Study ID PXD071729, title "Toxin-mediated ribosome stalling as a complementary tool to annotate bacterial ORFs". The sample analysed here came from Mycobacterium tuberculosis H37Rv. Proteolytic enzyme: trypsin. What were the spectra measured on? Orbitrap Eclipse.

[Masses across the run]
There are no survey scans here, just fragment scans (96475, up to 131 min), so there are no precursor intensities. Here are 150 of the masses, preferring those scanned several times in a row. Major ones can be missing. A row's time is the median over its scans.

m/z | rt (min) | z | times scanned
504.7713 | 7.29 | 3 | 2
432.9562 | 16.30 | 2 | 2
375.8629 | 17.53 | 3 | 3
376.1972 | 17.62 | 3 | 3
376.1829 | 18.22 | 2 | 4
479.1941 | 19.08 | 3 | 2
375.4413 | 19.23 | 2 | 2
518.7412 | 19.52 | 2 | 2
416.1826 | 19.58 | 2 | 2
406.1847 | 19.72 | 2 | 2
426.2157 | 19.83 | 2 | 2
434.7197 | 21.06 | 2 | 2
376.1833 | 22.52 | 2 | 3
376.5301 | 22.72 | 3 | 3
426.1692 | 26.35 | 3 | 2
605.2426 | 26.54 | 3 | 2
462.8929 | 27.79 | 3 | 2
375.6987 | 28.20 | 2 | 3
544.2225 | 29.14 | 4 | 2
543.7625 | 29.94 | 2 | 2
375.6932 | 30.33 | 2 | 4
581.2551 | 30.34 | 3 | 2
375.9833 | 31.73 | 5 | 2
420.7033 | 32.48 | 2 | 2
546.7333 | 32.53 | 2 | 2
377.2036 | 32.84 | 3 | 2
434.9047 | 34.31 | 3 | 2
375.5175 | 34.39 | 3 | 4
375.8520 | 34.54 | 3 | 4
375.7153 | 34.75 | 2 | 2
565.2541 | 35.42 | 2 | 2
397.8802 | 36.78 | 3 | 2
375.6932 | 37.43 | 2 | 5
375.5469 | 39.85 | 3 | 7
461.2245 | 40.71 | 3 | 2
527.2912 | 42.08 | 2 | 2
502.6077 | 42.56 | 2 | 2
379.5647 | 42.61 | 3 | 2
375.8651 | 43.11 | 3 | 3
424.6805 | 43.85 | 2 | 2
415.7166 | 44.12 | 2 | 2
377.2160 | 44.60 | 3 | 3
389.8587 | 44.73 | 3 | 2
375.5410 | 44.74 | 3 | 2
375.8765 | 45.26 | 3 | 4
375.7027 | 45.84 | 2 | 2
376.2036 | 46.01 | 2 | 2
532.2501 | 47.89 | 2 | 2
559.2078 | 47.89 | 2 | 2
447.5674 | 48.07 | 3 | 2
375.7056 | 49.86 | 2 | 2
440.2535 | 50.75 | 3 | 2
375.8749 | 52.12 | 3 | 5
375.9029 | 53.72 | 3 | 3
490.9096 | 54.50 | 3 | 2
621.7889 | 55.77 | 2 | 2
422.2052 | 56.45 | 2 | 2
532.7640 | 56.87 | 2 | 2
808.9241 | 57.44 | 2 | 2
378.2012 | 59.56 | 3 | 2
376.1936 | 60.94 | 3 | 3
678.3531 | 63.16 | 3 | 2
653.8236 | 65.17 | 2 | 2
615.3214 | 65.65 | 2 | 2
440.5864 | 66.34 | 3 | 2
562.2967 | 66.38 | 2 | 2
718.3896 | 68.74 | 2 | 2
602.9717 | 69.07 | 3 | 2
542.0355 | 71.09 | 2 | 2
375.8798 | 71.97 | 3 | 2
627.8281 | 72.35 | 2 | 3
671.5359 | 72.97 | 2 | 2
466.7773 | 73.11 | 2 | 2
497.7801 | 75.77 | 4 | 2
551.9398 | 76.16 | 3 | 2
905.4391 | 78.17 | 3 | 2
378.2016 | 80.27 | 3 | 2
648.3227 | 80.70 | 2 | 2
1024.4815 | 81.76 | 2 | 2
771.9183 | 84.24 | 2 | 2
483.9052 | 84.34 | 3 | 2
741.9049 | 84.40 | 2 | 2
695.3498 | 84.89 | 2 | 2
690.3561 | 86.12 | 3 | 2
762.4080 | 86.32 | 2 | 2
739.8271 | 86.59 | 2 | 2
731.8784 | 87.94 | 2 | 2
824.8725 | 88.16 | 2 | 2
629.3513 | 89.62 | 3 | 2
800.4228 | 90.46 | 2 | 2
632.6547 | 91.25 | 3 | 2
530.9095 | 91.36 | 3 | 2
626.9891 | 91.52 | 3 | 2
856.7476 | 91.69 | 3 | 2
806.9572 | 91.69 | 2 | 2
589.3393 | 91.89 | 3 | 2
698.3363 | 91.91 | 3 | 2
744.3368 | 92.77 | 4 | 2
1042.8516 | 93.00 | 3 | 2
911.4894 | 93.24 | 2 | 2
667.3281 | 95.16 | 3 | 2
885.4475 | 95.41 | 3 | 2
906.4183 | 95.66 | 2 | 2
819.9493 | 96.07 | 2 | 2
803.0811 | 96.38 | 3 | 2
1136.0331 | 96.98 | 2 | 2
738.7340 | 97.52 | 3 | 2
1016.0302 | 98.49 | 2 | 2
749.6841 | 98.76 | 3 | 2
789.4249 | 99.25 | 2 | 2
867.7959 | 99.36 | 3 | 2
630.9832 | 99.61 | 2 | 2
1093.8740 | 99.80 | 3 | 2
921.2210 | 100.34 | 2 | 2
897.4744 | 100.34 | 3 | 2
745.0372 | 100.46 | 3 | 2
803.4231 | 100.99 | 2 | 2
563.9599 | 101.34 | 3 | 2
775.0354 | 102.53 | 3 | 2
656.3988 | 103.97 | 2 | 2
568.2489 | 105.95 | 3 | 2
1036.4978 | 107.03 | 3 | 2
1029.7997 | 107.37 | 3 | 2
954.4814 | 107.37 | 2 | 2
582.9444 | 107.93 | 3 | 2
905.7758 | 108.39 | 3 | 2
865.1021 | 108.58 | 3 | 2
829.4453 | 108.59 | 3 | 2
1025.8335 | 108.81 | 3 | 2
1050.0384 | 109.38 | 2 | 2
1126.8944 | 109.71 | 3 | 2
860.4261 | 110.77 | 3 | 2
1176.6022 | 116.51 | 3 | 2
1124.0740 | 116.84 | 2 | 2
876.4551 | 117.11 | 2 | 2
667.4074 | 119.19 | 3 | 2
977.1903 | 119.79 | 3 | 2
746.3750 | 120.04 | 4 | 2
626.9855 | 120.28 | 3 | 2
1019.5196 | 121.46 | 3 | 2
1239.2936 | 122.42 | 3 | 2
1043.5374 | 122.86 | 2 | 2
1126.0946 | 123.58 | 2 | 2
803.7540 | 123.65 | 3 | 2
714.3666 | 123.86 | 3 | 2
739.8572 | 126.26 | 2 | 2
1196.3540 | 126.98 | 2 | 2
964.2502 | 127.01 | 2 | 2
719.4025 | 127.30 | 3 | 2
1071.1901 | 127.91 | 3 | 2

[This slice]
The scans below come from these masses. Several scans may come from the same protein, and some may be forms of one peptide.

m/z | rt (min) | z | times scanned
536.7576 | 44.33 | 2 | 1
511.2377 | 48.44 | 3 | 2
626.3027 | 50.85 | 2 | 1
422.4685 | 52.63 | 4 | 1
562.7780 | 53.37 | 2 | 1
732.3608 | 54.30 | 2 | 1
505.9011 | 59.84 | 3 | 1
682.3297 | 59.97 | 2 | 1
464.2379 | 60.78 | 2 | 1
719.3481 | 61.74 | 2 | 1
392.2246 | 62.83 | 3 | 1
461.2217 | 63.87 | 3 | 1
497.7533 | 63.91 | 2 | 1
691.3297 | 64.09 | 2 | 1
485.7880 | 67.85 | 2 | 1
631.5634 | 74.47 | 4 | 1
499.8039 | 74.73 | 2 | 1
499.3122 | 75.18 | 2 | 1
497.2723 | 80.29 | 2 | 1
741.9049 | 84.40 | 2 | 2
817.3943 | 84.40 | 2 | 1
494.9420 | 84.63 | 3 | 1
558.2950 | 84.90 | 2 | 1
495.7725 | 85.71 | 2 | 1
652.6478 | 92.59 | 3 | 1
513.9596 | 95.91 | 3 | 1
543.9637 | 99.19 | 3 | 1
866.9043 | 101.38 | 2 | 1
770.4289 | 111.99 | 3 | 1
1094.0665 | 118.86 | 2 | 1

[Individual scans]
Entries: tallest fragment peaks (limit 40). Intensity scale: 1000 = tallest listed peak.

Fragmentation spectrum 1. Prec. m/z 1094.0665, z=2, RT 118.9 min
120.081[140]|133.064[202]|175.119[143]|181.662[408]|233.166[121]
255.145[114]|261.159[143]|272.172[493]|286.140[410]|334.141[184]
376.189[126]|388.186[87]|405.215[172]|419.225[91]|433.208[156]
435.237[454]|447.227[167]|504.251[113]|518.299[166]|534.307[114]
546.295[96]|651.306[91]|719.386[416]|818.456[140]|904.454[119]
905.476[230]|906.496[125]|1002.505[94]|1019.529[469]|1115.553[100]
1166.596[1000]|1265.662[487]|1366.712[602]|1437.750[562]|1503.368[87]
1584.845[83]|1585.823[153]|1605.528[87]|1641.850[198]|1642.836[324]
Rank 1: VADFLGFATVFNSVGQVYPR
How sure: near certain
Interpreted peaks:
120.081[140] = imm. F|133.064[202] = ?|175.119[143] = y1|181.662[408] = ?|233.166[121] = internal-FL-28
255.145[114] = y2-17|261.159[143] = internal-FL|272.172[493] = y2|286.140[410] = b3|334.141[184] = internal-ADF
376.189[126] = internal-DFL|388.186[87] = ?|405.215[172] = a4|419.225[91] = ?|433.208[156] = b4
435.237[454] = y3|447.227[167] = internal-ADFL|504.251[113] = ?|518.299[166] = a5|534.307[114] = y4
546.295[96] = b5|651.306[91] = ?|719.386[416] = y6|818.456[140] = y7|904.454[119] = b9-18
905.476[230] = y8|906.496[125] = ?|1002.505[94] = y9-17|1019.529[469] = y9|1115.553[100] = ?
1166.596[1000] = y10|1265.662[487] = y11|1366.712[602] = y12|1437.750[562] = y13|1503.368[87] = ?
1584.845[83] = ?|1585.823[153] = ?|1605.528[87] = ?|1641.850[198] = y15|1642.836[324] = ?

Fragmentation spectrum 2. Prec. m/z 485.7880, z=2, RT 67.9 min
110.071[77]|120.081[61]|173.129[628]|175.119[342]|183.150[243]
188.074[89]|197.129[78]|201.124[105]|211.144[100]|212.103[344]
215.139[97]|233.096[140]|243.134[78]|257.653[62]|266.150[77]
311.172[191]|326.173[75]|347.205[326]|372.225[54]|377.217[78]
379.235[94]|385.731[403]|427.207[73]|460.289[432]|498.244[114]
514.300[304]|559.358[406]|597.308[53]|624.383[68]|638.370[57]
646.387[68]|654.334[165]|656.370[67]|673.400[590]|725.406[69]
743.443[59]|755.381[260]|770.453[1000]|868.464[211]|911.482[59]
Rank 1: SIPNVLATR
How sure: near certain
Interpreted peaks:
110.071[77] = ?|120.081[61] = ?|173.129[628] = a2|175.119[342] = y1|183.150[243] = internal-IP-28
188.074[89] = ?|197.129[78] = ?|201.124[105] = b2|211.144[100] = internal-IP|212.103[344] = internal-PN
215.139[97] = ?|233.096[140] = ?|243.134[78] = ?|257.653[62] = ?|266.150[77] = ?
311.172[191] = internal-PNV|326.173[75] = ?|347.205[326] = y3|372.225[54] = ?|377.217[78] = y7-17^2+
379.235[94] = ?|385.731[403] = y7^2+|427.207[73] = ?|460.289[432] = y4|498.244[114] = ?
514.300[304] = ?|559.358[406] = y5|597.308[53] = ?|624.383[68] = ?|638.370[57] = ?
646.387[68] = ?|654.334[165] = ?|656.370[67] = y6-17|673.400[590] = y6|725.406[69] = ?
743.443[59] = ?|755.381[260] = ?|770.453[1000] = y7|868.464[211] = ?|911.482[59] = ?

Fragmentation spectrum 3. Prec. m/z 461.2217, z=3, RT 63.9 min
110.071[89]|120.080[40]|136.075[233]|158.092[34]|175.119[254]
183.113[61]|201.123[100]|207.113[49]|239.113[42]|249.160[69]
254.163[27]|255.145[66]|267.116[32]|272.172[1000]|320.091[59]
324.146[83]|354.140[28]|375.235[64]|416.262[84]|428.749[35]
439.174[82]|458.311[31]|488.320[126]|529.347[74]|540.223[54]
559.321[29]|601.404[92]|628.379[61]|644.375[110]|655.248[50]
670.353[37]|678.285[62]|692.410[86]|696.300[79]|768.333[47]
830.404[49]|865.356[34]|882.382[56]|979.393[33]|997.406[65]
Rank 1: IDWHTDLNDPR
How sure: very likely
Interpreted peaks:
110.071[89] = imm. H|120.080[40] = ?|136.075[233] = ?|158.092[34] = y1-17|175.119[254] = y1
183.113[61] = ?|201.123[100] = a2|207.113[49] = ?|239.113[42] = internal-HT|249.160[69] = ?
254.163[27] = y2-18|255.145[66] = y2-17|267.116[32] = ?|272.172[1000] = y2|320.091[59] = ?
324.146[83] = internal-WH|354.140[28] = internal-HTD|375.235[64] = ?|416.262[84] = ?|428.749[35] = ?
439.174[82] = internal-DWH|458.311[31] = ?|488.320[126] = ?|529.347[74] = ?|540.223[54] = internal-DWHT
559.321[29] = ?|601.404[92] = ?|628.379[61] = ?|644.375[110] = ?|655.248[50] = ?
670.353[37] = ?|678.285[62] = ?|692.410[86] = ?|696.300[79] = ?|768.333[47] = b6
830.404[49] = y7|865.356[34] = ?|882.382[56] = ?|979.393[33] = ?|997.406[65] = ?

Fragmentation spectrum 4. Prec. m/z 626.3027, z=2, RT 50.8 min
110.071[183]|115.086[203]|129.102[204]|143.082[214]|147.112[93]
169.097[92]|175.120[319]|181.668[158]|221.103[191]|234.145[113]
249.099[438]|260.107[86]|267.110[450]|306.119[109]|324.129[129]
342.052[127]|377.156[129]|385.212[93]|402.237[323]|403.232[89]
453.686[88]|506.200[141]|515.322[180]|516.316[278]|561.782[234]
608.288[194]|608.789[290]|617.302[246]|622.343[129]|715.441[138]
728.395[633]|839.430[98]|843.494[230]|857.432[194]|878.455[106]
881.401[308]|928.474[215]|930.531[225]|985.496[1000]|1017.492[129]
Rank 1: EHGAEPDLLDR
How sure: near certain
Interpreted peaks:
110.071[183] = imm. H|115.086[203] = ?|129.102[204] = ?|143.082[214] = ?|147.112[93] = ?
169.097[92] = ?|175.120[319] = y1|181.668[158] = ?|221.103[191] = ?|234.145[113] = ?
249.099[438] = b2-18|260.107[86] = ?|267.110[450] = b2|306.119[109] = b3-18|324.129[129] = b3
342.052[127] = ?|377.156[129] = b4-18|385.212[93] = ?|402.237[323] = ?|403.232[89] = y3
453.686[88] = ?|506.200[141] = b5-18|515.322[180] = ?|516.316[278] = y4|561.782[234] = y10^2+
608.288[194] = ?|608.789[290] = ?|617.302[246] = precursor-18^2+|622.343[129] = ?|715.441[138] = ?
728.395[633] = y6|839.430[98] = y7-18|843.494[230] = ?|857.432[194] = y7|878.455[106] = ?
881.401[308] = ?|928.474[215] = y8|930.531[225] = ?|985.496[1000] = y9|1017.492[129] = ?

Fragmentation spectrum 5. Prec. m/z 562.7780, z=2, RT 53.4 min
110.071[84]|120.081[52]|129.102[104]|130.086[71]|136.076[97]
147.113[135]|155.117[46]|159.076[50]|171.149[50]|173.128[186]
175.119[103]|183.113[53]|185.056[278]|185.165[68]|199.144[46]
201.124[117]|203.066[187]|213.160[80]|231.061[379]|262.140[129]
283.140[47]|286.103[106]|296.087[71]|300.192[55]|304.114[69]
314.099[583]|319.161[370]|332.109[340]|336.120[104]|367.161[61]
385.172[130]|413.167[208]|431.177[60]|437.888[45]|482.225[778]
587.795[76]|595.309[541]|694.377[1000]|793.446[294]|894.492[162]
Rank 1: DDTVVIYGDK
How sure: near certain
Interpreted peaks:
110.071[84] = ?|120.081[52] = ?|129.102[104] = y1-18|130.086[71] = y1-17|136.076[97] = imm. Y
147.113[135] = y1|155.117[46] = ?|159.076[50] = ?|171.149[50] = internal-VV-28|173.128[186] = internal-TV-28
175.119[103] = ?|183.113[53] = internal-TV-18|185.056[278] = ?|185.165[68] = internal-VI-28|199.144[46] = internal-VV
201.124[117] = internal-TV|203.066[187] = a2|213.160[80] = internal-VI|231.061[379] = b2|262.140[129] = y2
283.140[47] = ?|286.103[106] = ?|296.087[71] = ?|300.192[55] = internal-TVV|304.114[69] = a3
314.099[583] = b3-18|319.161[370] = y3|332.109[340] = b3|336.120[104] = internal-YGD|367.161[61] = ?
385.172[130] = ?|413.167[208] = b4-18|431.177[60] = b4|437.888[45] = ?|482.225[778] = y4
587.795[76] = ?|595.309[541] = y5|694.377[1000] = y6|793.446[294] = y7|894.492[162] = y8

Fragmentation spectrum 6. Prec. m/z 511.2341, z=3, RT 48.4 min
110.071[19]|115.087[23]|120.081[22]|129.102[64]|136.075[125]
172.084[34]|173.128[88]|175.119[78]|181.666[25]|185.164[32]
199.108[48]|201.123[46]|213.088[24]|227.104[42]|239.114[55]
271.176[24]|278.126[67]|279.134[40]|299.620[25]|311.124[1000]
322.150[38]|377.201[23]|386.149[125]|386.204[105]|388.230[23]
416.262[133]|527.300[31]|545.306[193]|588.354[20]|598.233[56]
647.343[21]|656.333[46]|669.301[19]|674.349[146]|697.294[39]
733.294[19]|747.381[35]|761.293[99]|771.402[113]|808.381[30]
Rank 1: THM(ox)PDYPEEGALR
How sure: near certain
Interpreted peaks:
110.071[19] = imm. H|115.087[23] = ?|120.081[22] = ?|129.102[64] = ?|136.075[125] = imm. Y
172.084[34] = ?|173.128[88] = ?|175.119[78] = y1|181.666[25] = ?|185.164[32] = ?
199.108[48] = internal-PE-28|201.123[46] = ?|213.088[24] = internal-PD|227.104[42] = internal-PE|239.114[55] = b2
271.176[24] = y2-17|278.126[67] = ?|279.134[40] = ?|299.620[25] = b5^2+|311.124[1000] = ?
322.150[38] = b3-64|377.201[23] = y7-18^2+|386.149[125] = b3|386.204[105] = y7^2+|388.230[23] = ?
416.262[133] = y4|527.300[31] = y5-18|545.306[193] = y5|588.354[20] = ?|598.233[56] = b5
647.343[21] = ?|656.333[46] = y6-18|669.301[19] = ?|674.349[146] = y6|697.294[39] = b6-64
733.294[19] = a6|747.381[35] = ?|761.293[99] = b6|771.402[113] = y7|808.381[30] = ?

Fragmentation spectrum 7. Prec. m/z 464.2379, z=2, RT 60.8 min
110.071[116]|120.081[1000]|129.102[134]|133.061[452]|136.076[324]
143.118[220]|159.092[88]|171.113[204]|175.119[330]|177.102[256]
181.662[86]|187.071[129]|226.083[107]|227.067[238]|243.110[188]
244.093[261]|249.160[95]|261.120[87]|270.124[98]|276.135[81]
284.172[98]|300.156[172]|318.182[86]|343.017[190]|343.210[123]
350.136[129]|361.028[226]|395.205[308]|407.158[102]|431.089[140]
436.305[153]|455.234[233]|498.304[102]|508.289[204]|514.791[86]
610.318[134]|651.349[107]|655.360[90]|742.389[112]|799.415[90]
Rank 1: QGSFLGYR
How sure: near certain
Interpreted peaks:
110.071[116] = ?|120.081[1000] = imm. F|129.102[134] = ?|133.061[452] = ?|136.076[324] = imm. Y
143.118[220] = ?|159.092[88] = ?|171.113[204] = ?|175.119[330] = y1|177.102[256] = ?
181.662[86] = ?|187.071[129] = ?|226.083[107] = ?|227.067[238] = ?|243.110[188] = ?
244.093[261] = ?|249.160[95] = ?|261.120[87] = ?|270.124[98] = ?|276.135[81] = ?
284.172[98] = ?|300.156[172] = ?|318.182[86] = internal-FLG|343.017[190] = ?|343.210[123] = ?
350.136[129] = ?|361.028[226] = ?|395.205[308] = y3|407.158[102] = ?|431.089[140] = ?
436.305[153] = ?|455.234[233] = precursor-18^2+|498.304[102] = ?|508.289[204] = y4|514.791[86] = ?
610.318[134] = ?|651.349[107] = ?|655.360[90] = y5|742.389[112] = y6|799.415[90] = y7

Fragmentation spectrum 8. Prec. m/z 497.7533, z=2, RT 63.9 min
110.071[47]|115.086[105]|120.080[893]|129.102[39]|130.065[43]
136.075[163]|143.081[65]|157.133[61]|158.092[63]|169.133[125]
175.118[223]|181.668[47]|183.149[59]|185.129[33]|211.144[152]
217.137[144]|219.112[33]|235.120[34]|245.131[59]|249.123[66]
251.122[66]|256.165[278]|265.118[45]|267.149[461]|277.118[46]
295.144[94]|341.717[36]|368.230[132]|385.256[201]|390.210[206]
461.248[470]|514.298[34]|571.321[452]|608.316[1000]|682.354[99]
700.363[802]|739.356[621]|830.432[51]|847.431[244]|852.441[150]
Rank 1: FFEGEPIR
How sure: near certain
Interpreted peaks:
110.071[47] = ?|115.086[105] = ?|120.080[893] = imm. F|129.102[39] = ?|130.065[43] = ?
136.075[163] = ?|143.081[65] = ?|157.133[61] = ?|158.092[63] = y1-17|169.133[125] = ?
175.118[223] = y1|181.668[47] = ?|183.149[59] = internal-PI-28|185.129[33] = ?|211.144[152] = internal-PI
217.137[144] = ?|219.112[33] = ?|235.120[34] = ?|245.131[59] = ?|249.123[66] = internal-FE-28
251.122[66] = ?|256.165[278] = ?|265.118[45] = ?|267.149[461] = a2|277.118[46] = internal-FE
295.144[94] = b2|341.717[36] = ?|368.230[132] = y3-17|385.256[201] = y3|390.210[206] = ?
461.248[470] = ?|514.298[34] = y4|571.321[452] = y5|608.316[1000] = ?|682.354[99] = y6-18
700.363[802] = y6|739.356[621] = ?|830.432[51] = ?|847.431[244] = y7|852.441[150] = ?
Further peaks fit a co-eluting peptide: AALMFAGSAR, 2+, precursor 497.76. Ions: 143.081 b2; 256.165 b3; 390.210 y4; 461.248 y5; 608.316 y6; 739.356 y7; 852.441 y8

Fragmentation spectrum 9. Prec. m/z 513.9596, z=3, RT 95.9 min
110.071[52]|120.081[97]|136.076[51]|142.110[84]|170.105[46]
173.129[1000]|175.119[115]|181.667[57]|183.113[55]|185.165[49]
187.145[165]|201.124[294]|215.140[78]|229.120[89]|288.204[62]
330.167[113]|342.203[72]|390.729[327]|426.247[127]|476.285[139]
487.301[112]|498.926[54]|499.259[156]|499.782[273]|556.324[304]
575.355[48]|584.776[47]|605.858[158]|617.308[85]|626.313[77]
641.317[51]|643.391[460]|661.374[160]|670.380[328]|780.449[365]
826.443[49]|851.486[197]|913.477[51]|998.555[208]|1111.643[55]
Rank 1: SLEVIFAHGVAAVAR
How sure: near certain
Interpreted peaks:
110.071[52] = imm. H|120.081[97] = imm. F|136.076[51] = ?|142.110[84] = ?|170.105[46] = ?
173.129[1000] = a2|175.119[115] = y1|181.667[57] = ?|183.113[55] = b2-18|185.165[49] = ?
187.145[165] = ?|201.124[294] = b2|215.140[78] = ?|229.120[89] = internal-EV|288.204[62] = ?
330.167[113] = b3|342.203[72] = internal-LEV|390.729[327] = y8^2+|426.247[127] = y9^2+|476.285[139] = ?
487.301[112] = y5|498.926[54] = ?|499.259[156] = ?|499.782[273] = y10^2+|556.324[304] = y11^2+
575.355[48] = ?|584.776[47] = ?|605.858[158] = y12^2+|617.308[85] = ?|626.313[77] = ?
641.317[51] = ?|643.391[460] = y7|661.374[160] = y13-18^2+|670.380[328] = y13^2+|780.449[365] = y8
826.443[49] = ?|851.486[197] = y9|913.477[51] = ?|998.555[208] = y10|1111.643[55] = y11

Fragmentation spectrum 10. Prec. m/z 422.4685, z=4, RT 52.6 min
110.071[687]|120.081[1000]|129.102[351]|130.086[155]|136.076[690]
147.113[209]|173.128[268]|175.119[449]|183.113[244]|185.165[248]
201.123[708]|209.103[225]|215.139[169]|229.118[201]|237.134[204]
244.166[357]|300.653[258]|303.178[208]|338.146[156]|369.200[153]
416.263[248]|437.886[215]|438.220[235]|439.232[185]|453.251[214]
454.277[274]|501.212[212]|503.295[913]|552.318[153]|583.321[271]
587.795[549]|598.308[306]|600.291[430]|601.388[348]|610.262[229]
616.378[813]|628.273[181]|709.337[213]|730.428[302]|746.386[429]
Rank 1: TPYHETVIYEAHVK
How sure: very likely
Interpreted peaks:
110.071[687] = imm. H|120.081[1000] = ?|129.102[351] = y1-18|130.086[155] = y1-17|136.076[690] = imm. Y
147.113[209] = y1|173.128[268] = ?|175.119[449] = ?|183.113[244] = ?|185.165[248] = ?
201.123[708] = ?|209.103[225] = ?|215.139[169] = ?|229.118[201] = ?|237.134[204] = ?
244.166[357] = ?|300.653[258] = ?|303.178[208] = ?|338.146[156] = internal-EAH|369.200[153] = ?
416.263[248] = ?|437.886[215] = ?|438.220[235] = ?|439.232[185] = ?|453.251[214] = ?
454.277[274] = y4|501.212[212] = internal-YEAH|503.295[913] = ?|552.318[153] = ?|583.321[271] = y5
587.795[549] = ?|598.308[306] = ?|600.291[430] = ?|601.388[348] = ?|610.262[229] = b5-18
616.378[813] = ?|628.273[181] = b5|709.337[213] = ?|730.428[302] = ?|746.386[429] = y6
Further peaks fit a co-eluting peptide: EVISIAGR, 2+, precursor 422.75. Ions: 175.119 y1; 229.118 b2; 303.178 y3; 416.263 y4; 503.295 y5; 616.378 y6

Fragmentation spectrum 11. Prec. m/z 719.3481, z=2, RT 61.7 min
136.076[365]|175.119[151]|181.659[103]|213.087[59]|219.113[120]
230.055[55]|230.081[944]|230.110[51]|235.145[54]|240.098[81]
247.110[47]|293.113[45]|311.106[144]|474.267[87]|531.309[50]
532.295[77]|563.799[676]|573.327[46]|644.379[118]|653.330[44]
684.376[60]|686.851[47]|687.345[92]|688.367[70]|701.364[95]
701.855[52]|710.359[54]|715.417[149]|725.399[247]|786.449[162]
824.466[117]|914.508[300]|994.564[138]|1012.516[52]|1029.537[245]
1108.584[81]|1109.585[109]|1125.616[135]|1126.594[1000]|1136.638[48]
Rank 1: no reliable match

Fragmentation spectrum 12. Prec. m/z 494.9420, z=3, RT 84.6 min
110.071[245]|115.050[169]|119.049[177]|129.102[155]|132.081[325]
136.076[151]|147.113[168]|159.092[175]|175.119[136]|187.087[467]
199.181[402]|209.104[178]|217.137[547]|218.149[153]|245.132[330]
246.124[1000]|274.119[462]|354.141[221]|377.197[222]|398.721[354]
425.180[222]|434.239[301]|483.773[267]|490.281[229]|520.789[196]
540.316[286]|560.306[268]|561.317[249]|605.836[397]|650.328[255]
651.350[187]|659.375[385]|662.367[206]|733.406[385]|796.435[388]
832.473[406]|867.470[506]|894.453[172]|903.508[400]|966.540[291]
Rank 1: LISEHAVATALAMR
How sure: near certain
Interpreted peaks:
110.071[245] = imm. H|115.050[169] = ?|119.049[177] = ?|129.102[155] = ?|132.081[325] = ?
136.076[151] = ?|147.113[168] = ?|159.092[175] = ?|175.119[136] = y1|187.087[467] = ?
199.181[402] = a2|209.104[178] = ?|217.137[547] = ?|218.149[153] = ?|245.132[330] = ?
246.124[1000] = ?|274.119[462] = ?|354.141[221] = internal-SEH|377.197[222] = y3|398.721[354] = ?
425.180[222] = internal-SEHA|434.239[301] = ?|483.773[267] = ?|490.281[229] = y4|520.789[196] = y10^2+
540.316[286] = ?|560.306[268] = ?|561.317[249] = y5|605.836[397] = ?|650.328[255] = ?
651.350[187] = b6|659.375[385] = ?|662.367[206] = y6|733.406[385] = y7|796.435[388] = ?
832.473[406] = y8|867.470[506] = ?|894.453[172] = ?|903.508[400] = y9|966.540[291] = ?
Further peaks fit a co-eluting peptide: SWMLVAHVDQVAK, 3+, precursor 495.26. Ions: 147.113 y1; 218.149 y2; 274.119 b2; 560.306 y5; 659.375 y6; 796.435 y7; 867.470 y8; 966.540 y9

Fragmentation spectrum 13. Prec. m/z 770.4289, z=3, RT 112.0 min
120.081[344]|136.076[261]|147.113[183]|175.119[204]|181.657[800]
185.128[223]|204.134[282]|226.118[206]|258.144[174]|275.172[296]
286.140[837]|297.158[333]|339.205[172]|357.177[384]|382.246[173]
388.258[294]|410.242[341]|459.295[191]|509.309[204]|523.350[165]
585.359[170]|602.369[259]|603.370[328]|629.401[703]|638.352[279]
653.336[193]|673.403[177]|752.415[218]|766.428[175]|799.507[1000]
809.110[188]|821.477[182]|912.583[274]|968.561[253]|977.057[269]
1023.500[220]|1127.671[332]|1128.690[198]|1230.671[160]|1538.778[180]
Rank 1: GDIAPGAAIVESTGGTLGLGLALAGK
How sure: very likely
Interpreted peaks:
120.081[344] = ?|136.076[261] = ?|147.113[183] = y1|175.119[204] = ?|181.657[800] = ?
185.128[223] = internal-IA|204.134[282] = y2|226.118[206] = internal-APG|258.144[174] = a3|275.172[296] = y3
286.140[837] = b3|297.158[333] = internal-APGA|339.205[172] = internal-IAPG|357.177[384] = b4|382.246[173] = ?
388.258[294] = y4|410.242[341] = internal-PGAAI|459.295[191] = y5|509.309[204] = internal-PGAAIV|523.350[165] = ?
585.359[170] = ?|602.369[259] = ?|603.370[328] = ?|629.401[703] = y7|638.352[279] = ?
653.336[193] = b8|673.403[177] = ?|752.415[218] = ?|766.428[175] = ?|799.507[1000] = y9
809.110[188] = ?|821.477[182] = ?|912.583[274] = y10|968.561[253] = ?|977.057[269] = y22^2+
1023.500[220] = ?|1127.671[332] = y13|1128.690[198] = ?|1230.671[160] = ?|1538.778[180] = ?

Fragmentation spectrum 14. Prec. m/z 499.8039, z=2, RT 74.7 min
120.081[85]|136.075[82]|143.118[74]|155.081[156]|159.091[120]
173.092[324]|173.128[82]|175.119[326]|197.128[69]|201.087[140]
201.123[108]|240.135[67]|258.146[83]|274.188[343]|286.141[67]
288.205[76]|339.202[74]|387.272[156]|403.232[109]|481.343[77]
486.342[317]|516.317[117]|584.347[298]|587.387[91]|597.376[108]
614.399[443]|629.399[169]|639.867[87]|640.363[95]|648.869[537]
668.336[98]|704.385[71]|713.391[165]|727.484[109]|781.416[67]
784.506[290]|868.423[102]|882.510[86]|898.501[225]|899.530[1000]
Rank 1: VN(deam)GLQVVLR
How sure: near certain
Interpreted peaks:
120.081[85] = ?|136.075[82] = ?|143.118[74] = ?|155.081[156] = ?|159.091[120] = ?
173.092[324] = ?|173.128[82] = ?|175.119[326] = y1|197.128[69] = ?|201.087[140] = ?
201.123[108] = ?|240.135[67] = ?|258.146[83] = ?|274.188[343] = ?|286.141[67] = internal-N(deam)GL
288.205[76] = y2|339.202[74] = ?|387.272[156] = y3|403.232[109] = ?|481.343[77] = ?
486.342[317] = y4|516.317[117] = ?|584.347[298] = ?|587.387[91] = ?|597.376[108] = y5-17
614.399[443] = y5|629.399[169] = ?|639.867[87] = ?|640.363[95] = ?|648.869[537] = ?
668.336[98] = ?|704.385[71] = ?|713.391[165] = ?|727.484[109] = y6|781.416[67] = ?
784.506[290] = y7|868.423[102] = ?|882.510[86] = y8-17|898.501[225] = ?|899.530[1000] = y8

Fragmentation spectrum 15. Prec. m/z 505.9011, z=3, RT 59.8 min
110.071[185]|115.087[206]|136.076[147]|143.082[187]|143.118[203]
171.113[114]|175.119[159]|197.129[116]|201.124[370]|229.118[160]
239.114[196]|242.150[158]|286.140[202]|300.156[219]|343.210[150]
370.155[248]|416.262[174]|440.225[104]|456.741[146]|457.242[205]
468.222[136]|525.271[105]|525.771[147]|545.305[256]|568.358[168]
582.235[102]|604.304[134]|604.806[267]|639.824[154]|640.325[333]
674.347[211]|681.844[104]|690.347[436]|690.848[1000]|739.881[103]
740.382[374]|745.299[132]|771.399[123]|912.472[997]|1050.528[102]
Compared with scan 6, the neutral mass is about 16.00 Da lighter. Shared peaks include scan 6's b2, y1, y4, y5, y6 and y7. Shifted by that mass: scan 6's b3 to 370.155, b5 to 582.235, b6 to 745.299.
Rank 1: THMPDYPEEGALR
How sure: near certain
Interpreted peaks:
110.071[185] = imm. H|115.087[206] = ?|136.076[147] = imm. Y|143.082[187] = ?|143.118[203] = ?
171.113[114] = ?|175.119[159] = y1|197.129[116] = ?|201.124[370] = ?|229.118[160] = ?
239.114[196] = b2|242.150[158] = ?|286.140[202] = ?|300.156[219] = ?|343.210[150] = ?
370.155[248] = b3|416.262[174] = y4|440.225[104] = ?|456.741[146] = ?|457.242[205] = ?
468.222[136] = ?|525.271[105] = ?|525.771[147] = ?|545.305[256] = y5|568.358[168] = ?
582.235[102] = b5|604.304[134] = ?|604.806[267] = ?|639.824[154] = ?|640.325[333] = ?
674.347[211] = y6|681.844[104] = ?|690.347[436] = ?|690.848[1000] = ?|739.881[103] = ?
740.382[374] = ?|745.299[132] = b6|771.399[123] = y7|912.472[997] = ?|1050.528[102] = ?
Further peaks fit a co-eluting peptide: AAVADLVTAGTHPSC(cam)PKPAR, 4+, precursor 505.52. Ions: 143.082 b2; 242.150 b3; 343.210 y3; 568.358 y5; 912.472 y8

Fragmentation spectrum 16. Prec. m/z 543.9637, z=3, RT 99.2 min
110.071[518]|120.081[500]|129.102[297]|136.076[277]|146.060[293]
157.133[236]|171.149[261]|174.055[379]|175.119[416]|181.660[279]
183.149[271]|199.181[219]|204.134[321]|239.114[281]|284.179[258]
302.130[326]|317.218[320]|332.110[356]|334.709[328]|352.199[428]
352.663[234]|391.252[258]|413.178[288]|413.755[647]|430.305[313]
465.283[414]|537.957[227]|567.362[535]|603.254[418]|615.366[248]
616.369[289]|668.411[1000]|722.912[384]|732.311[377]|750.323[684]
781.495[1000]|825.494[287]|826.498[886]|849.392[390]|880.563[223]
Rank 1: SSHTW(kyn)FVLTHLLGK
How sure: very likely
Interpreted peaks:
110.071[518] = imm. H|120.081[500] = imm. F|129.102[297] = y1-18|136.076[277] = ?|146.060[293] = ?
157.133[236] = ?|171.149[261] = ?|174.055[379] = ?|175.119[416] = ?|181.660[279] = ?
183.149[271] = ?|199.181[219] = ?|204.134[321] = y2|239.114[281] = internal-HT|284.179[258] = ?
302.130[326] = b5^2+|317.218[320] = y3|332.110[356] = ?|334.709[328] = y6^2+|352.199[428] = internal-LTH
352.663[234] = ?|391.252[258] = y7^2+|413.178[288] = b4|413.755[647] = ?|430.305[313] = y4
465.283[414] = internal-LTHL|537.957[227] = precursor-18^3+|567.362[535] = y5|603.254[418] = b5|615.366[248] = ?
616.369[289] = ?|668.411[1000] = y6|722.912[384] = ?|732.311[377] = b6-18|750.323[684] = b6
781.495[1000] = y7|825.494[287] = ?|826.498[886] = ?|849.392[390] = b7|880.563[223] = y8

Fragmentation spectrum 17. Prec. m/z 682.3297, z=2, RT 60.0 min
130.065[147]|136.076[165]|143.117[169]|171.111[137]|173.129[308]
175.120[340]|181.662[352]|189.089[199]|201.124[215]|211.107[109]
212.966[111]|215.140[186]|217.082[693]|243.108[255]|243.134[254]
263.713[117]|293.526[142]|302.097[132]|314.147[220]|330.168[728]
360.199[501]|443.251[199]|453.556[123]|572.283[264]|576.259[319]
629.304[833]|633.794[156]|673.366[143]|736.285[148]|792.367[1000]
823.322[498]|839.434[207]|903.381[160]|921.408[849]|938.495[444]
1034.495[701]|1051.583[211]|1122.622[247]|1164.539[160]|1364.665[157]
Rank 1: SEILEYGPDGQR
How sure: near certain
Interpreted peaks:
130.065[147] = ?|136.076[165] = imm. Y|143.117[169] = ?|171.111[137] = ?|173.129[308] = ?
175.120[340] = y1|181.662[352] = ?|189.089[199] = a2|201.124[215] = ?|211.107[109] = ?
212.966[111] = ?|215.140[186] = internal-EI-28|217.082[693] = b2|243.108[255] = ?|243.134[254] = internal-EI
263.713[117] = ?|293.526[142] = ?|302.097[132] = ?|314.147[220] = ?|330.168[728] = b3
360.199[501] = y3|443.251[199] = b4|453.556[123] = ?|572.283[264] = ?|576.259[319] = ?
629.304[833] = y6|633.794[156] = ?|673.366[143] = ?|736.285[148] = ?|792.367[1000] = ?
823.322[498] = ?|839.434[207] = ?|903.381[160] = ?|921.408[849] = y8|938.495[444] = ?
1034.495[701] = y9|1051.583[211] = ?|1122.622[247] = ?|1164.539[160] = ?|1364.665[157] = ?
Further peaks fit a co-eluting peptide: NQAIVVETTAYR, 2+, precursor 682.86. Ions: 243.108 b2; 314.147 b3; 938.495 y8; 1051.583 y9; 1122.622 y10

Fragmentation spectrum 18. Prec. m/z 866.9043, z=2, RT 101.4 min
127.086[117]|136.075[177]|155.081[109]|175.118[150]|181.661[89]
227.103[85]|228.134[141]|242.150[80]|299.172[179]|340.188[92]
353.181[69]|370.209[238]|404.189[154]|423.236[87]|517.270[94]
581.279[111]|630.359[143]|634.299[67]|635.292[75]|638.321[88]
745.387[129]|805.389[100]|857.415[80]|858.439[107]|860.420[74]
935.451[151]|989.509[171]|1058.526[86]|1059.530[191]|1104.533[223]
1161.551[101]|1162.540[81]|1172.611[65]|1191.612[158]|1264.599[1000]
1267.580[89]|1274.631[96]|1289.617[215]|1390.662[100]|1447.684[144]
Rank 1: GPMGTGQDMLDLLGGDR
How sure: near certain
Interpreted peaks:
127.086[117] = a2|136.075[177] = ?|155.081[109] = b2|175.118[150] = y1|181.661[89] = ?
227.103[85] = ?|228.134[141] = ?|242.150[80] = ?|299.172[179] = ?|340.188[92] = ?
353.181[69] = ?|370.209[238] = ?|404.189[154] = y4|423.236[87] = ?|517.270[94] = y5
581.279[111] = ?|630.359[143] = y6|634.299[67] = ?|635.292[75] = ?|638.321[88] = ?
745.387[129] = y7|805.389[100] = ?|857.415[80] = ?|858.439[107] = ?|860.420[74] = ?
935.451[151] = ?|989.509[171] = y9|1058.526[86] = ?|1059.530[191] = ?|1104.533[223] = y10
1161.551[101] = ?|1162.540[81] = ?|1172.611[65] = ?|1191.612[158] = ?|1264.599[1000] = ?
1267.580[89] = ?|1274.631[96] = ?|1289.617[215] = y12|1390.662[100] = y13|1447.684[144] = y14
Further peaks fit a co-eluting peptide: VQAAVPFYGVYDFTR, 2+, precursor 866.94. Ions: 228.134 b2; 299.172 b3; 370.209 b4; 423.236 y3; 857.415 y7; 1264.599 y10

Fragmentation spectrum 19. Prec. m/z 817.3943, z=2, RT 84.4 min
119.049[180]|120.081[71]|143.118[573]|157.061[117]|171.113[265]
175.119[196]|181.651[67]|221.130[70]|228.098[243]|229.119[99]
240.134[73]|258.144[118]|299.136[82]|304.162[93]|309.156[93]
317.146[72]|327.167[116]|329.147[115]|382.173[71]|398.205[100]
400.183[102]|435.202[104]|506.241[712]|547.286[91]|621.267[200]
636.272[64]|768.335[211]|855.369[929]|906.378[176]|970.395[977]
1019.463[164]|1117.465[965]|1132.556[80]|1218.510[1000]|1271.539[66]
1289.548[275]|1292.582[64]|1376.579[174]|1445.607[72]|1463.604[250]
Rank 1: VELC(cam)LIDEDGVESR
How sure: very likely
Interpreted peaks:
119.049[180] = ?|120.081[71] = ?|143.118[573] = ?|157.061[117] = ?|171.113[265] = ?
175.119[196] = y1|181.651[67] = ?|221.130[70] = ?|228.098[243] = ?|229.119[99] = b2
240.134[73] = ?|258.144[118] = ?|299.136[82] = ?|304.162[93] = ?|309.156[93] = ?
317.146[72] = ?|327.167[116] = ?|329.147[115] = ?|382.173[71] = ?|398.205[100] = ?
400.183[102] = ?|435.202[104] = ?|506.241[712] = ?|547.286[91] = y5|621.267[200] = ?
636.272[64] = ?|768.335[211] = ?|855.369[929] = ?|906.378[176] = y8|970.395[977] = ?
1019.463[164] = y9|1117.465[965] = ?|1132.556[80] = y10|1218.510[1000] = ?|1271.539[66] = ?
1289.548[275] = ?|1292.582[64] = y11|1376.579[174] = ?|1445.607[72] = ?|1463.604[250] = ?
Further peaks fit a co-eluting peptide: AVSSATFDSFDAMER, 2+, precursor 817.36. Ions: 171.113 b2; 258.144 b3; 304.162 y2; 435.202 y3; 506.241 y4; 621.267 y5; 768.335 y6; 855.369 y7; 970.395 y8; 1117.465 y9; 1218.510 y10; 1289.548 y11; 1376.579 y12

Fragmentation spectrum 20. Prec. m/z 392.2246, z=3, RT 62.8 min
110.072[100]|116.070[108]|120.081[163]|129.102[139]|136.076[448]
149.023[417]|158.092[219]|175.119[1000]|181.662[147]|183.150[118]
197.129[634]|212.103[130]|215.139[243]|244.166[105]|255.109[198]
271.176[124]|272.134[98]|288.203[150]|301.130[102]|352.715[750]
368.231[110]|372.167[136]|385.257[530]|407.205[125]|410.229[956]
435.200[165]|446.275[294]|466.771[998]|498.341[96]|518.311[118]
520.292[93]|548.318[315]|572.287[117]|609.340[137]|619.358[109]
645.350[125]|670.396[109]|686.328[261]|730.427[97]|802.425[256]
Rank 1: ELIDRYPLR
How sure: near certain
Interpreted peaks:
110.072[100] = ?|116.070[108] = ?|120.081[163] = ?|129.102[139] = ?|136.076[448] = imm. Y
149.023[417] = ?|158.092[219] = y1-17|175.119[1000] = y1|181.662[147] = ?|183.150[118] = ?
197.129[634] = ?|212.103[130] = ?|215.139[243] = a2|244.166[105] = ?|255.109[198] = ?
271.176[124] = y2-17|272.134[98] = internal-DR|288.203[150] = y2|301.130[102] = ?|352.715[750] = y5^2+
368.231[110] = y3-17|372.167[136] = ?|385.257[530] = y3|407.205[125] = ?|410.229[956] = y6^2+
435.200[165] = internal-DRY|446.275[294] = ?|466.771[998] = y7^2+|498.341[96] = ?|518.311[118] = ?
520.292[93] = ?|548.318[315] = y4|572.287[117] = ?|609.340[137] = b5-18|619.358[109] = ?
645.350[125] = ?|670.396[109] = ?|686.328[261] = ?|730.427[97] = ?|802.425[256] = y6-17

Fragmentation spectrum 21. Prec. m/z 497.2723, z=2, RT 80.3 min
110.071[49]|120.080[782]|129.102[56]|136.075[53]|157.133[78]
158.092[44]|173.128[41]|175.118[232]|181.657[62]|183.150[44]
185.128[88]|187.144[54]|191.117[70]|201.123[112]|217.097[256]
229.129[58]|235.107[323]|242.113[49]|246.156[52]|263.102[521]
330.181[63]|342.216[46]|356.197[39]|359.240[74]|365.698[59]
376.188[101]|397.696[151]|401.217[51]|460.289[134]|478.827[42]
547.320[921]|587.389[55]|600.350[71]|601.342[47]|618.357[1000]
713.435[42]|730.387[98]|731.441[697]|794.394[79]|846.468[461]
Rank 1: FDLASTLAR
How sure: near certain
Interpreted peaks:
110.071[49] = ?|120.080[782] = imm. F|129.102[56] = ?|136.075[53] = ?|157.133[78] = internal-LA-28
158.092[44] = y1-17|173.128[41] = ?|175.118[232] = y1|181.657[62] = ?|183.150[44] = ?
185.128[88] = internal-LA|187.144[54] = ?|191.117[70] = ?|201.123[112] = ?|217.097[256] = ?
229.129[58] = y2-17|235.107[323] = a2|242.113[49] = ?|246.156[52] = y2|263.102[521] = b2
330.181[63] = ?|342.216[46] = y3-17|356.197[39] = ?|359.240[74] = y3|365.698[59] = ?
376.188[101] = b3|397.696[151] = ?|401.217[51] = ?|460.289[134] = y4|478.827[42] = ?
547.320[921] = y5|587.389[55] = ?|600.350[71] = y6-18|601.342[47] = ?|618.357[1000] = y6
713.435[42] = y7-18|730.387[98] = ?|731.441[697] = y7|794.394[79] = ?|846.468[461] = y8

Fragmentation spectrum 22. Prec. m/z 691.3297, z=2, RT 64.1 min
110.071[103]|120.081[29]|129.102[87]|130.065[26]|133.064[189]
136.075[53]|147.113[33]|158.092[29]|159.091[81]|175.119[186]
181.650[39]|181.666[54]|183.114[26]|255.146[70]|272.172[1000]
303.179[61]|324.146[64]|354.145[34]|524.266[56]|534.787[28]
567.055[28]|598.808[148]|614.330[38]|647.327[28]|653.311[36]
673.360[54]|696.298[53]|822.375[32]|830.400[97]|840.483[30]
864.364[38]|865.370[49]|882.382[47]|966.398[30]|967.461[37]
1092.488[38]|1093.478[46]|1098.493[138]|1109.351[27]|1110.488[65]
The same neutral mass as scan 3, in a different charge state and at about the same time. The peaks in common include that scan's y1, y2 and y7.
Rank 1: IDWHTDLNDPR
How sure: near certain
Interpreted peaks:
110.071[103] = imm. H|120.081[29] = ?|129.102[87] = ?|130.065[26] = ?|133.064[189] = ?
136.075[53] = ?|147.113[33] = ?|158.092[29] = y1-17|159.091[81] = imm. W|175.119[186] = y1
181.650[39] = ?|181.666[54] = ?|183.114[26] = ?|255.146[70] = y2-17|272.172[1000] = y2
303.179[61] = ?|324.146[64] = internal-WH|354.145[34] = ?|524.266[56] = ?|534.787[28] = ?
567.055[28] = ?|598.808[148] = ?|614.330[38] = y5|647.327[28] = ?|653.311[36] = b5
673.360[54] = ?|696.298[53] = ?|822.375[32] = ?|830.400[97] = y7|840.483[30] = ?
864.364[38] = ?|865.370[49] = ?|882.382[47] = ?|966.398[30] = ?|967.461[37] = y8
1092.488[38] = b9-18|1093.478[46] = b9-17|1098.493[138] = ?|1109.351[27] = ?|1110.488[65] = b9

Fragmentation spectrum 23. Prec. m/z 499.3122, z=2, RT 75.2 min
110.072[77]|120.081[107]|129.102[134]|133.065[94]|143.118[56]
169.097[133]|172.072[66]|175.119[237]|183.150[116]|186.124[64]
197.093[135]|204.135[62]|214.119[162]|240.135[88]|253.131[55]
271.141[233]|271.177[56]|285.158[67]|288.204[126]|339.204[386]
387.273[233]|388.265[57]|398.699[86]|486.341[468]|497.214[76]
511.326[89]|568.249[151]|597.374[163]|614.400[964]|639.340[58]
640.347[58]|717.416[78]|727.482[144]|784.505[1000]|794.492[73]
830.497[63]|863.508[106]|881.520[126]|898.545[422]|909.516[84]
Relative to scan 14, this peptide measures about 0.98 Da lighter. Recurring here: that scan's y1, y2, y3, y4, y5, y6 and y7. Shifted by that mass: scan 14's y8 to 898.545.
Rank 1: VNGLQVVLR
How sure: near certain
Interpreted peaks:
110.072[77] = ?|120.081[107] = ?|129.102[134] = ?|133.065[94] = ?|143.118[56] = ?
169.097[133] = ?|172.072[66] = internal-NG|175.119[237] = y1|183.150[116] = ?|186.124[64] = a2
197.093[135] = b2-17|204.135[62] = ?|214.119[162] = b2|240.135[88] = ?|253.131[55] = b3-18
271.141[233] = b3|271.177[56] = y2-17|285.158[67] = internal-NGL|288.204[126] = y2|339.204[386] = ?
387.273[233] = y3|388.265[57] = ?|398.699[86] = ?|486.341[468] = y4|497.214[76] = ?
511.326[89] = ?|568.249[151] = ?|597.374[163] = y5-17|614.400[964] = y5|639.340[58] = ?
640.347[58] = ?|717.416[78] = ?|727.482[144] = y6|784.505[1000] = y7|794.492[73] = ?
830.497[63] = ?|863.508[106] = ?|881.520[126] = y8-17|898.545[422] = y8|909.516[84] = ?
Further peaks fit a co-eluting peptide: HSGTNAVLTLDIAGK, 3+, precursor 499.61. Ions: 204.135 y2; 497.214 b5; 568.249 b6; 717.416 y7; 830.497 y8

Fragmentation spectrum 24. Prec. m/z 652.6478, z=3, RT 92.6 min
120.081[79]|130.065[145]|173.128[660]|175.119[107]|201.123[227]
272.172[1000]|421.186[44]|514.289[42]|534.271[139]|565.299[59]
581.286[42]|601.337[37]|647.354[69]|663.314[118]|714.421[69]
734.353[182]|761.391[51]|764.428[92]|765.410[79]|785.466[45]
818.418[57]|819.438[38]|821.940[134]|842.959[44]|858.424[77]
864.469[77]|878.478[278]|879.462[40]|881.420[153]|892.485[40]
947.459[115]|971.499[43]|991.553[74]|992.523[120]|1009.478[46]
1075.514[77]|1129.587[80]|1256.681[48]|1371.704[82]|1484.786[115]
Rank 1: VRDYINGEQFAELMDR
How sure: near certain
Interpreted peaks:
120.081[79] = b2-17^2+|130.065[145] = ?|173.128[660] = ?|175.119[107] = y1|201.123[227] = ?
272.172[1000] = ?|421.186[44] = y3|514.289[42] = ?|534.271[139] = b4|565.299[59] = ?
581.286[42] = ?|601.337[37] = ?|647.354[69] = b5|663.314[118] = y5|714.421[69] = ?
734.353[182] = y6|761.391[51] = b6|764.428[92] = ?|765.410[79] = ?|785.466[45] = ?
818.418[57] = b7|819.438[38] = ?|821.940[134] = ?|842.959[44] = ?|858.424[77] = ?
864.469[77] = ?|878.478[278] = ?|879.462[40] = ?|881.420[153] = y7|892.485[40] = ?
947.459[115] = b8|971.499[43] = ?|991.553[74] = ?|992.523[120] = ?|1009.478[46] = y8
1075.514[77] = b9|1129.587[80] = ?|1256.681[48] = ?|1371.704[82] = ?|1484.786[115] = ?

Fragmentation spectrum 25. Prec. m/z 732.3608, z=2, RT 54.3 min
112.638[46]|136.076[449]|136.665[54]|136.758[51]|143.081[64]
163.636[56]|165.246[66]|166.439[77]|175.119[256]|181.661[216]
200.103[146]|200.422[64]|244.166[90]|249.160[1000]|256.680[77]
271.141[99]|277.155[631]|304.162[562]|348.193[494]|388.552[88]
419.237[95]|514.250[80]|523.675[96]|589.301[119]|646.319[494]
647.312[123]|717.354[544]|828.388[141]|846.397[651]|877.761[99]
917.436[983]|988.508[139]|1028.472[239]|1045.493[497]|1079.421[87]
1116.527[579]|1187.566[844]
Rank 1: YLAAQAEAGGIDER
How sure: near certain
Interpreted peaks:
112.638[46] = ?|136.076[449] = imm. Y|136.665[54] = ?|136.758[51] = ?|143.081[64] = internal-AA
163.636[56] = ?|165.246[66] = ?|166.439[77] = ?|175.119[256] = y1|181.661[216] = ?
200.103[146] = internal-AQ|200.422[64] = ?|244.166[90] = ?|249.160[1000] = a2|256.680[77] = ?
271.141[99] = internal-AAQ|277.155[631] = b2|304.162[562] = y2|348.193[494] = b3|388.552[88] = ?
419.237[95] = ?|514.250[80] = y10-18^2+|523.675[96] = ?|589.301[119] = y5|646.319[494] = y6
647.312[123] = ?|717.354[544] = y7|828.388[141] = y8-18|846.397[651] = y8|877.761[99] = ?
917.436[983] = y9|988.508[139] = ?|1028.472[239] = y10-17|1045.493[497] = y10|1079.421[87] = ?
1116.527[579] = y11|1187.566[844] = y12

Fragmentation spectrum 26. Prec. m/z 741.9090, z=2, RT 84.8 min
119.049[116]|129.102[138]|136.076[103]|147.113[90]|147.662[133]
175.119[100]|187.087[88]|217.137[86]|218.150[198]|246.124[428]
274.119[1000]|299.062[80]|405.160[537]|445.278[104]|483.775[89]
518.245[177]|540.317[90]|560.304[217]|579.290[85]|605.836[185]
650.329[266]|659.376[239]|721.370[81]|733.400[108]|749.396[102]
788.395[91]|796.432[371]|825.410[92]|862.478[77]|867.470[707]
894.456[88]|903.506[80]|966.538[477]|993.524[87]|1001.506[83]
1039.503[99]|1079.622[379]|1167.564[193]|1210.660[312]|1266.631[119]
The same neutral mass as scan 12, at another charge and at about the same time. The peaks in common include that scan's y1, y7 and y9.
Rank 1: LISEHAVATALAMR
How sure: very likely
Interpreted peaks:
119.049[116] = ?|129.102[138] = ?|136.076[103] = ?|147.113[90] = ?|147.662[133] = ?
175.119[100] = y1|187.087[88] = ?|217.137[86] = ?|218.150[198] = ?|246.124[428] = ?
274.119[1000] = ?|299.062[80] = ?|405.160[537] = ?|445.278[104] = ?|483.775[89] = ?
518.245[177] = ?|540.317[90] = ?|560.304[217] = ?|579.290[85] = ?|605.836[185] = ?
650.329[266] = ?|659.376[239] = ?|721.370[81] = ?|733.400[108] = y7|749.396[102] = ?
788.395[91] = ?|796.432[371] = ?|825.410[92] = ?|862.478[77] = ?|867.470[707] = ?
894.456[88] = ?|903.506[80] = y9|966.538[477] = ?|993.524[87] = b10|1001.506[83] = ?
1039.503[99] = ?|1079.622[379] = ?|1167.564[193] = ?|1210.660[312] = ?|1266.631[119] = ?
Further peaks fit a co-eluting peptide: SWMLVAHVDQVAK, 2+, precursor 742.39. Ions: 147.113 y1; 218.150 y2; 274.119 b2; 405.160 b3; 445.278 y4; 518.245 b4; 560.304 y5; 659.376 y6; 796.432 y7; 825.410 b7; 867.470 y8; 966.538 y9; 1039.503 b9; 1079.622 y10; 1167.564 b10; 1210.660 y11; 1266.631 b11

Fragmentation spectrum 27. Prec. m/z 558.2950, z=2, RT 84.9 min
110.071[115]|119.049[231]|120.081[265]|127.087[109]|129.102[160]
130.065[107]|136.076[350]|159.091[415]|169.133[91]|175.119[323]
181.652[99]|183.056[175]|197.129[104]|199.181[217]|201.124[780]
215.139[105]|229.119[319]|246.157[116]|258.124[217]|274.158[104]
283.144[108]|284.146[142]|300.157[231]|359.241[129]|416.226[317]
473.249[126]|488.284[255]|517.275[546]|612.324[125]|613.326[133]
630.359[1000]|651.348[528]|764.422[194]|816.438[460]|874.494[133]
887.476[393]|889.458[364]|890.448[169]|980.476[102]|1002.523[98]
Rank 1: DIAWLTPSGR
How sure: near certain
Interpreted peaks:
110.071[115] = ?|119.049[231] = ?|120.081[265] = ?|127.087[109] = ?|129.102[160] = ?
130.065[107] = ?|136.076[350] = ?|159.091[415] = imm. W|169.133[91] = ?|175.119[323] = y1
181.652[99] = ?|183.056[175] = ?|197.129[104] = internal-LT-18|199.181[217] = ?|201.124[780] = a2
215.139[105] = internal-LT|229.119[319] = b2|246.157[116] = ?|258.124[217] = internal-AW|274.158[104] = ?
283.144[108] = ?|284.146[142] = ?|300.157[231] = b3|359.241[129] = ?|416.226[317] = y4
473.249[126] = ?|488.284[255] = ?|517.275[546] = y5|612.324[125] = ?|613.326[133] = y6-17
630.359[1000] = y6|651.348[528] = ?|764.422[194] = ?|816.438[460] = y7|874.494[133] = ?
887.476[393] = y8|889.458[364] = ?|890.448[169] = ?|980.476[102] = ?|1002.523[98] = ?

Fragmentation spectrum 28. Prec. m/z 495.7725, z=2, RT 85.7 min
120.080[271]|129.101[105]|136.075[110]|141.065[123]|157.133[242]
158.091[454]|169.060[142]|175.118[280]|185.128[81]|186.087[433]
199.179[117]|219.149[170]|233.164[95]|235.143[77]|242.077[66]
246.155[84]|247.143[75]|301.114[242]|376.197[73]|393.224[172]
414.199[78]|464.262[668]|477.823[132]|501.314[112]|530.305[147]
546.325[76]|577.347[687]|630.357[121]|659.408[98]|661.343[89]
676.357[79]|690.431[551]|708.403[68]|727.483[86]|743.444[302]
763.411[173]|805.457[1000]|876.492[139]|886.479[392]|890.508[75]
Rank 1: NADLLAFAR
How sure: near certain
Interpreted peaks:
120.080[271] = imm. F|129.101[105] = ?|136.075[110] = ?|141.065[123] = ?|157.133[242] = internal-LA-28
158.091[454] = a2|169.060[142] = b2-17|175.118[280] = y1|185.128[81] = internal-LA|186.087[433] = b2
199.179[117] = ?|219.149[170] = ?|233.164[95] = ?|235.143[77] = ?|242.077[66] = ?
246.155[84] = y2|247.143[75] = ?|301.114[242] = b3|376.197[73] = y3-17|393.224[172] = y3
414.199[78] = b4|464.262[668] = y4|477.823[132] = ?|501.314[112] = ?|530.305[147] = ?
546.325[76] = ?|577.347[687] = y5|630.357[121] = ?|659.408[98] = ?|661.343[89] = ?
676.357[79] = ?|690.431[551] = y6|708.403[68] = ?|727.483[86] = ?|743.444[302] = ?
763.411[173] = ?|805.457[1000] = y7|876.492[139] = y8|886.479[392] = ?|890.508[75] = ?

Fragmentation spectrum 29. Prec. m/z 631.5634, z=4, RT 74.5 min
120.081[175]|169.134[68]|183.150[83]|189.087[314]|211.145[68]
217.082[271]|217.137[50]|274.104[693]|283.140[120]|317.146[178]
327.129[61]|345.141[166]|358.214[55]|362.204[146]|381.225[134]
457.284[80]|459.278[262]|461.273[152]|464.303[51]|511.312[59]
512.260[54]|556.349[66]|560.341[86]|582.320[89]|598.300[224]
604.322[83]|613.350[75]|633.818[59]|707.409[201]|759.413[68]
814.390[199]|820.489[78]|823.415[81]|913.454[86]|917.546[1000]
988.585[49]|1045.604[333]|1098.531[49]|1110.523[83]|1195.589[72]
Rank 1: LMAGHELATEGFAPGQVGSSAMPHK
How sure: very likely
Interpreted peaks:
120.081[175] = imm. F|169.134[68] = ?|183.150[83] = ?|189.087[314] = ?|211.145[68] = ?
217.082[271] = ?|217.137[50] = a2|274.104[693] = ?|283.140[120] = internal-PGQ|317.146[178] = ?
327.129[61] = ?|345.141[166] = ?|358.214[55] = ?|362.204[146] = ?|381.225[134] = y3
457.284[80] = ?|459.278[262] = ?|461.273[152] = ?|464.303[51] = ?|511.312[59] = ?
512.260[54] = y4|556.349[66] = ?|560.341[86] = ?|582.320[89] = ?|598.300[224] = y12^2+
604.322[83] = ?|613.350[75] = ?|633.818[59] = y13^2+|707.409[201] = ?|759.413[68] = ?
814.390[199] = y8|820.489[78] = ?|823.415[81] = b8|913.454[86] = y9|917.546[1000] = ?
988.585[49] = ?|1045.604[333] = ?|1098.531[49] = y11|1110.523[83] = b11|1195.589[72] = y12

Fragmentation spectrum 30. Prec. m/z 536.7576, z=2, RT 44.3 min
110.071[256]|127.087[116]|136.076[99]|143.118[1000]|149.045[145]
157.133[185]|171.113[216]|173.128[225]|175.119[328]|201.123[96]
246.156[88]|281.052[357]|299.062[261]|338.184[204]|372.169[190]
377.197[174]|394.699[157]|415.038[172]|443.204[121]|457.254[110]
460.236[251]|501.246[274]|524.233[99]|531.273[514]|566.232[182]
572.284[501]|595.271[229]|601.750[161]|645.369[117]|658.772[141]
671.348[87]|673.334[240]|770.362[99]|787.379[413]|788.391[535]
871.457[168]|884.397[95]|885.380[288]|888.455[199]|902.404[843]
Rank 1: GIDNTAYYR
How sure: near certain
Interpreted peaks:
110.071[256] = ?|127.087[116] = ?|136.076[99] = imm. Y|143.118[1000] = a2|149.045[145] = ?
157.133[185] = ?|171.113[216] = b2|173.128[225] = ?|175.119[328] = y1|201.123[96] = ?
246.156[88] = ?|281.052[357] = ?|299.062[261] = ?|338.184[204] = y2|372.169[190] = ?
377.197[174] = ?|394.699[157] = ?|415.038[172] = ?|443.204[121] = ?|457.254[110] = ?
460.236[251] = ?|501.246[274] = y3|524.233[99] = ?|531.273[514] = ?|566.232[182] = ?
572.284[501] = y4|595.271[229] = ?|601.750[161] = ?|645.369[117] = ?|658.772[141] = ?
671.348[87] = ?|673.334[240] = y5|770.362[99] = ?|787.379[413] = y6|788.391[535] = ?
871.457[168] = ?|884.397[95] = y7-18|885.380[288] = y7-17|888.455[199] = ?|902.404[843] = y7
Further peaks fit a co-eluting peptide: AYHAM(ox)SSTHEANTMAM(ox)MAR, 4+, precursor 536.48. Ions: 246.156 y2; 372.169 b3; 377.197 y3; 443.204 b4; 524.233 y4; 595.271 y5

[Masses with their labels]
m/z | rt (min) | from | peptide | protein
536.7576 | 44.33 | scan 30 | GIDNTAYYR | glgX
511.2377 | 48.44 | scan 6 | THM(ox)PDYPEEGALR | sseA
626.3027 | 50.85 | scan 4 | EHGAEPDLLDR | purB
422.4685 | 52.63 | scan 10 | TPYHETVIYEAHVK | glgX
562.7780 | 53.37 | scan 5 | DDTVVIYGDK | sseA
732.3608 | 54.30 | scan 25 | YLAAQAEAGGIDER | XshC-Cox1 family protein (O53711)
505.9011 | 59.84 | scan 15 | THMPDYPEEGALR | sseA
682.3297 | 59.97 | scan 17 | SEILEYGPDGQR | XshC-Cox1 family protein (O53711)
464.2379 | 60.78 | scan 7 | QGSFLGYR | XshC-Cox1 family protein (O53711)
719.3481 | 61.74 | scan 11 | unlabelled | -
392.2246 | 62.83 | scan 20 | ELIDRYPLR | purB
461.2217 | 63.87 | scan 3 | IDWHTDLNDPR | sseA
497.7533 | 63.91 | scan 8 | FFEGEPIR | glgX
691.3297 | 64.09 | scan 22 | IDWHTDLNDPR | sseA
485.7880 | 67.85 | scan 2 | SIPNVLATR | purB
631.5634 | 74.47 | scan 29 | LMAGHELATEGFAPGQVGSSAMPHK | purB
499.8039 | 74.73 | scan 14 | VN(deam)GLQVVLR | purB
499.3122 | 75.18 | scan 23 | VNGLQVVLR | purB
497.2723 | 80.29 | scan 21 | FDLASTLAR | glgX
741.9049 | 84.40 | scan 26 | LISEHAVATALAMR | purB
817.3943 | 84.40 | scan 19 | VELC(cam)LIDEDGVESR | glgX
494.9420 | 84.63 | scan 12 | LISEHAVATALAMR | purB
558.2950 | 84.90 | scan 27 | DIAWLTPSGR | glgX
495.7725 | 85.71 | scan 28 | NADLLAFAR | glgX
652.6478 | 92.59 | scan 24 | VRDYINGEQFAELMDR | sseA
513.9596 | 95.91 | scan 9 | SLEVIFAHGVAAVAR | purB
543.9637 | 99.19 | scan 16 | SSHTW(kyn)FVLTHLLGK | sseA
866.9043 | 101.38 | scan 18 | GPMGTGQDMLDLLGGDR | purB
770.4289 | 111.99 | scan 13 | GDIAPGAAIVESTGGTLGLGLALAGK | cysK2
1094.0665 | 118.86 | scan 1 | VADFLGFATVFNSVGQVYPR | purB

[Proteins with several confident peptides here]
- Scans 1, 2, 4, 9, 12, 14, 18, 20, 23, 26 and 29: 9 peptides of Adenylosuccinate lyase (purB, I6XWA1). These scans cover residues 2-10, 115-129, 176-184, 188-204, 214-233, 259-283, 292-300 and 390-414 of its 472 residues.
- Scans 3, 5, 6, 15, 16, 22 and 24: 5 peptides of Putative thiosulfate sulfurtransferase SseA (sseA, P9WHF7). These scans cover residues 58-84, 90-99, 188-200 and 251-264 of its 297 residues.
- Scans 7, 17 and 25: 3 peptides of XshC-Cox1 family protein (Rv0376c, O53711). These scans cover residues 169-180, 213-220 and 250-263 of its 380 residues.
- Scans 8, 10, 19, 21, 27, 28 and 30: 7 peptides of Glycogen operon protein GlgX homolog (glgX, P9WQ25). These scans cover residues 48-61, 168-181, 305-313, 361-369, 573-581, 598-605 and 612-621 of its 721 residues.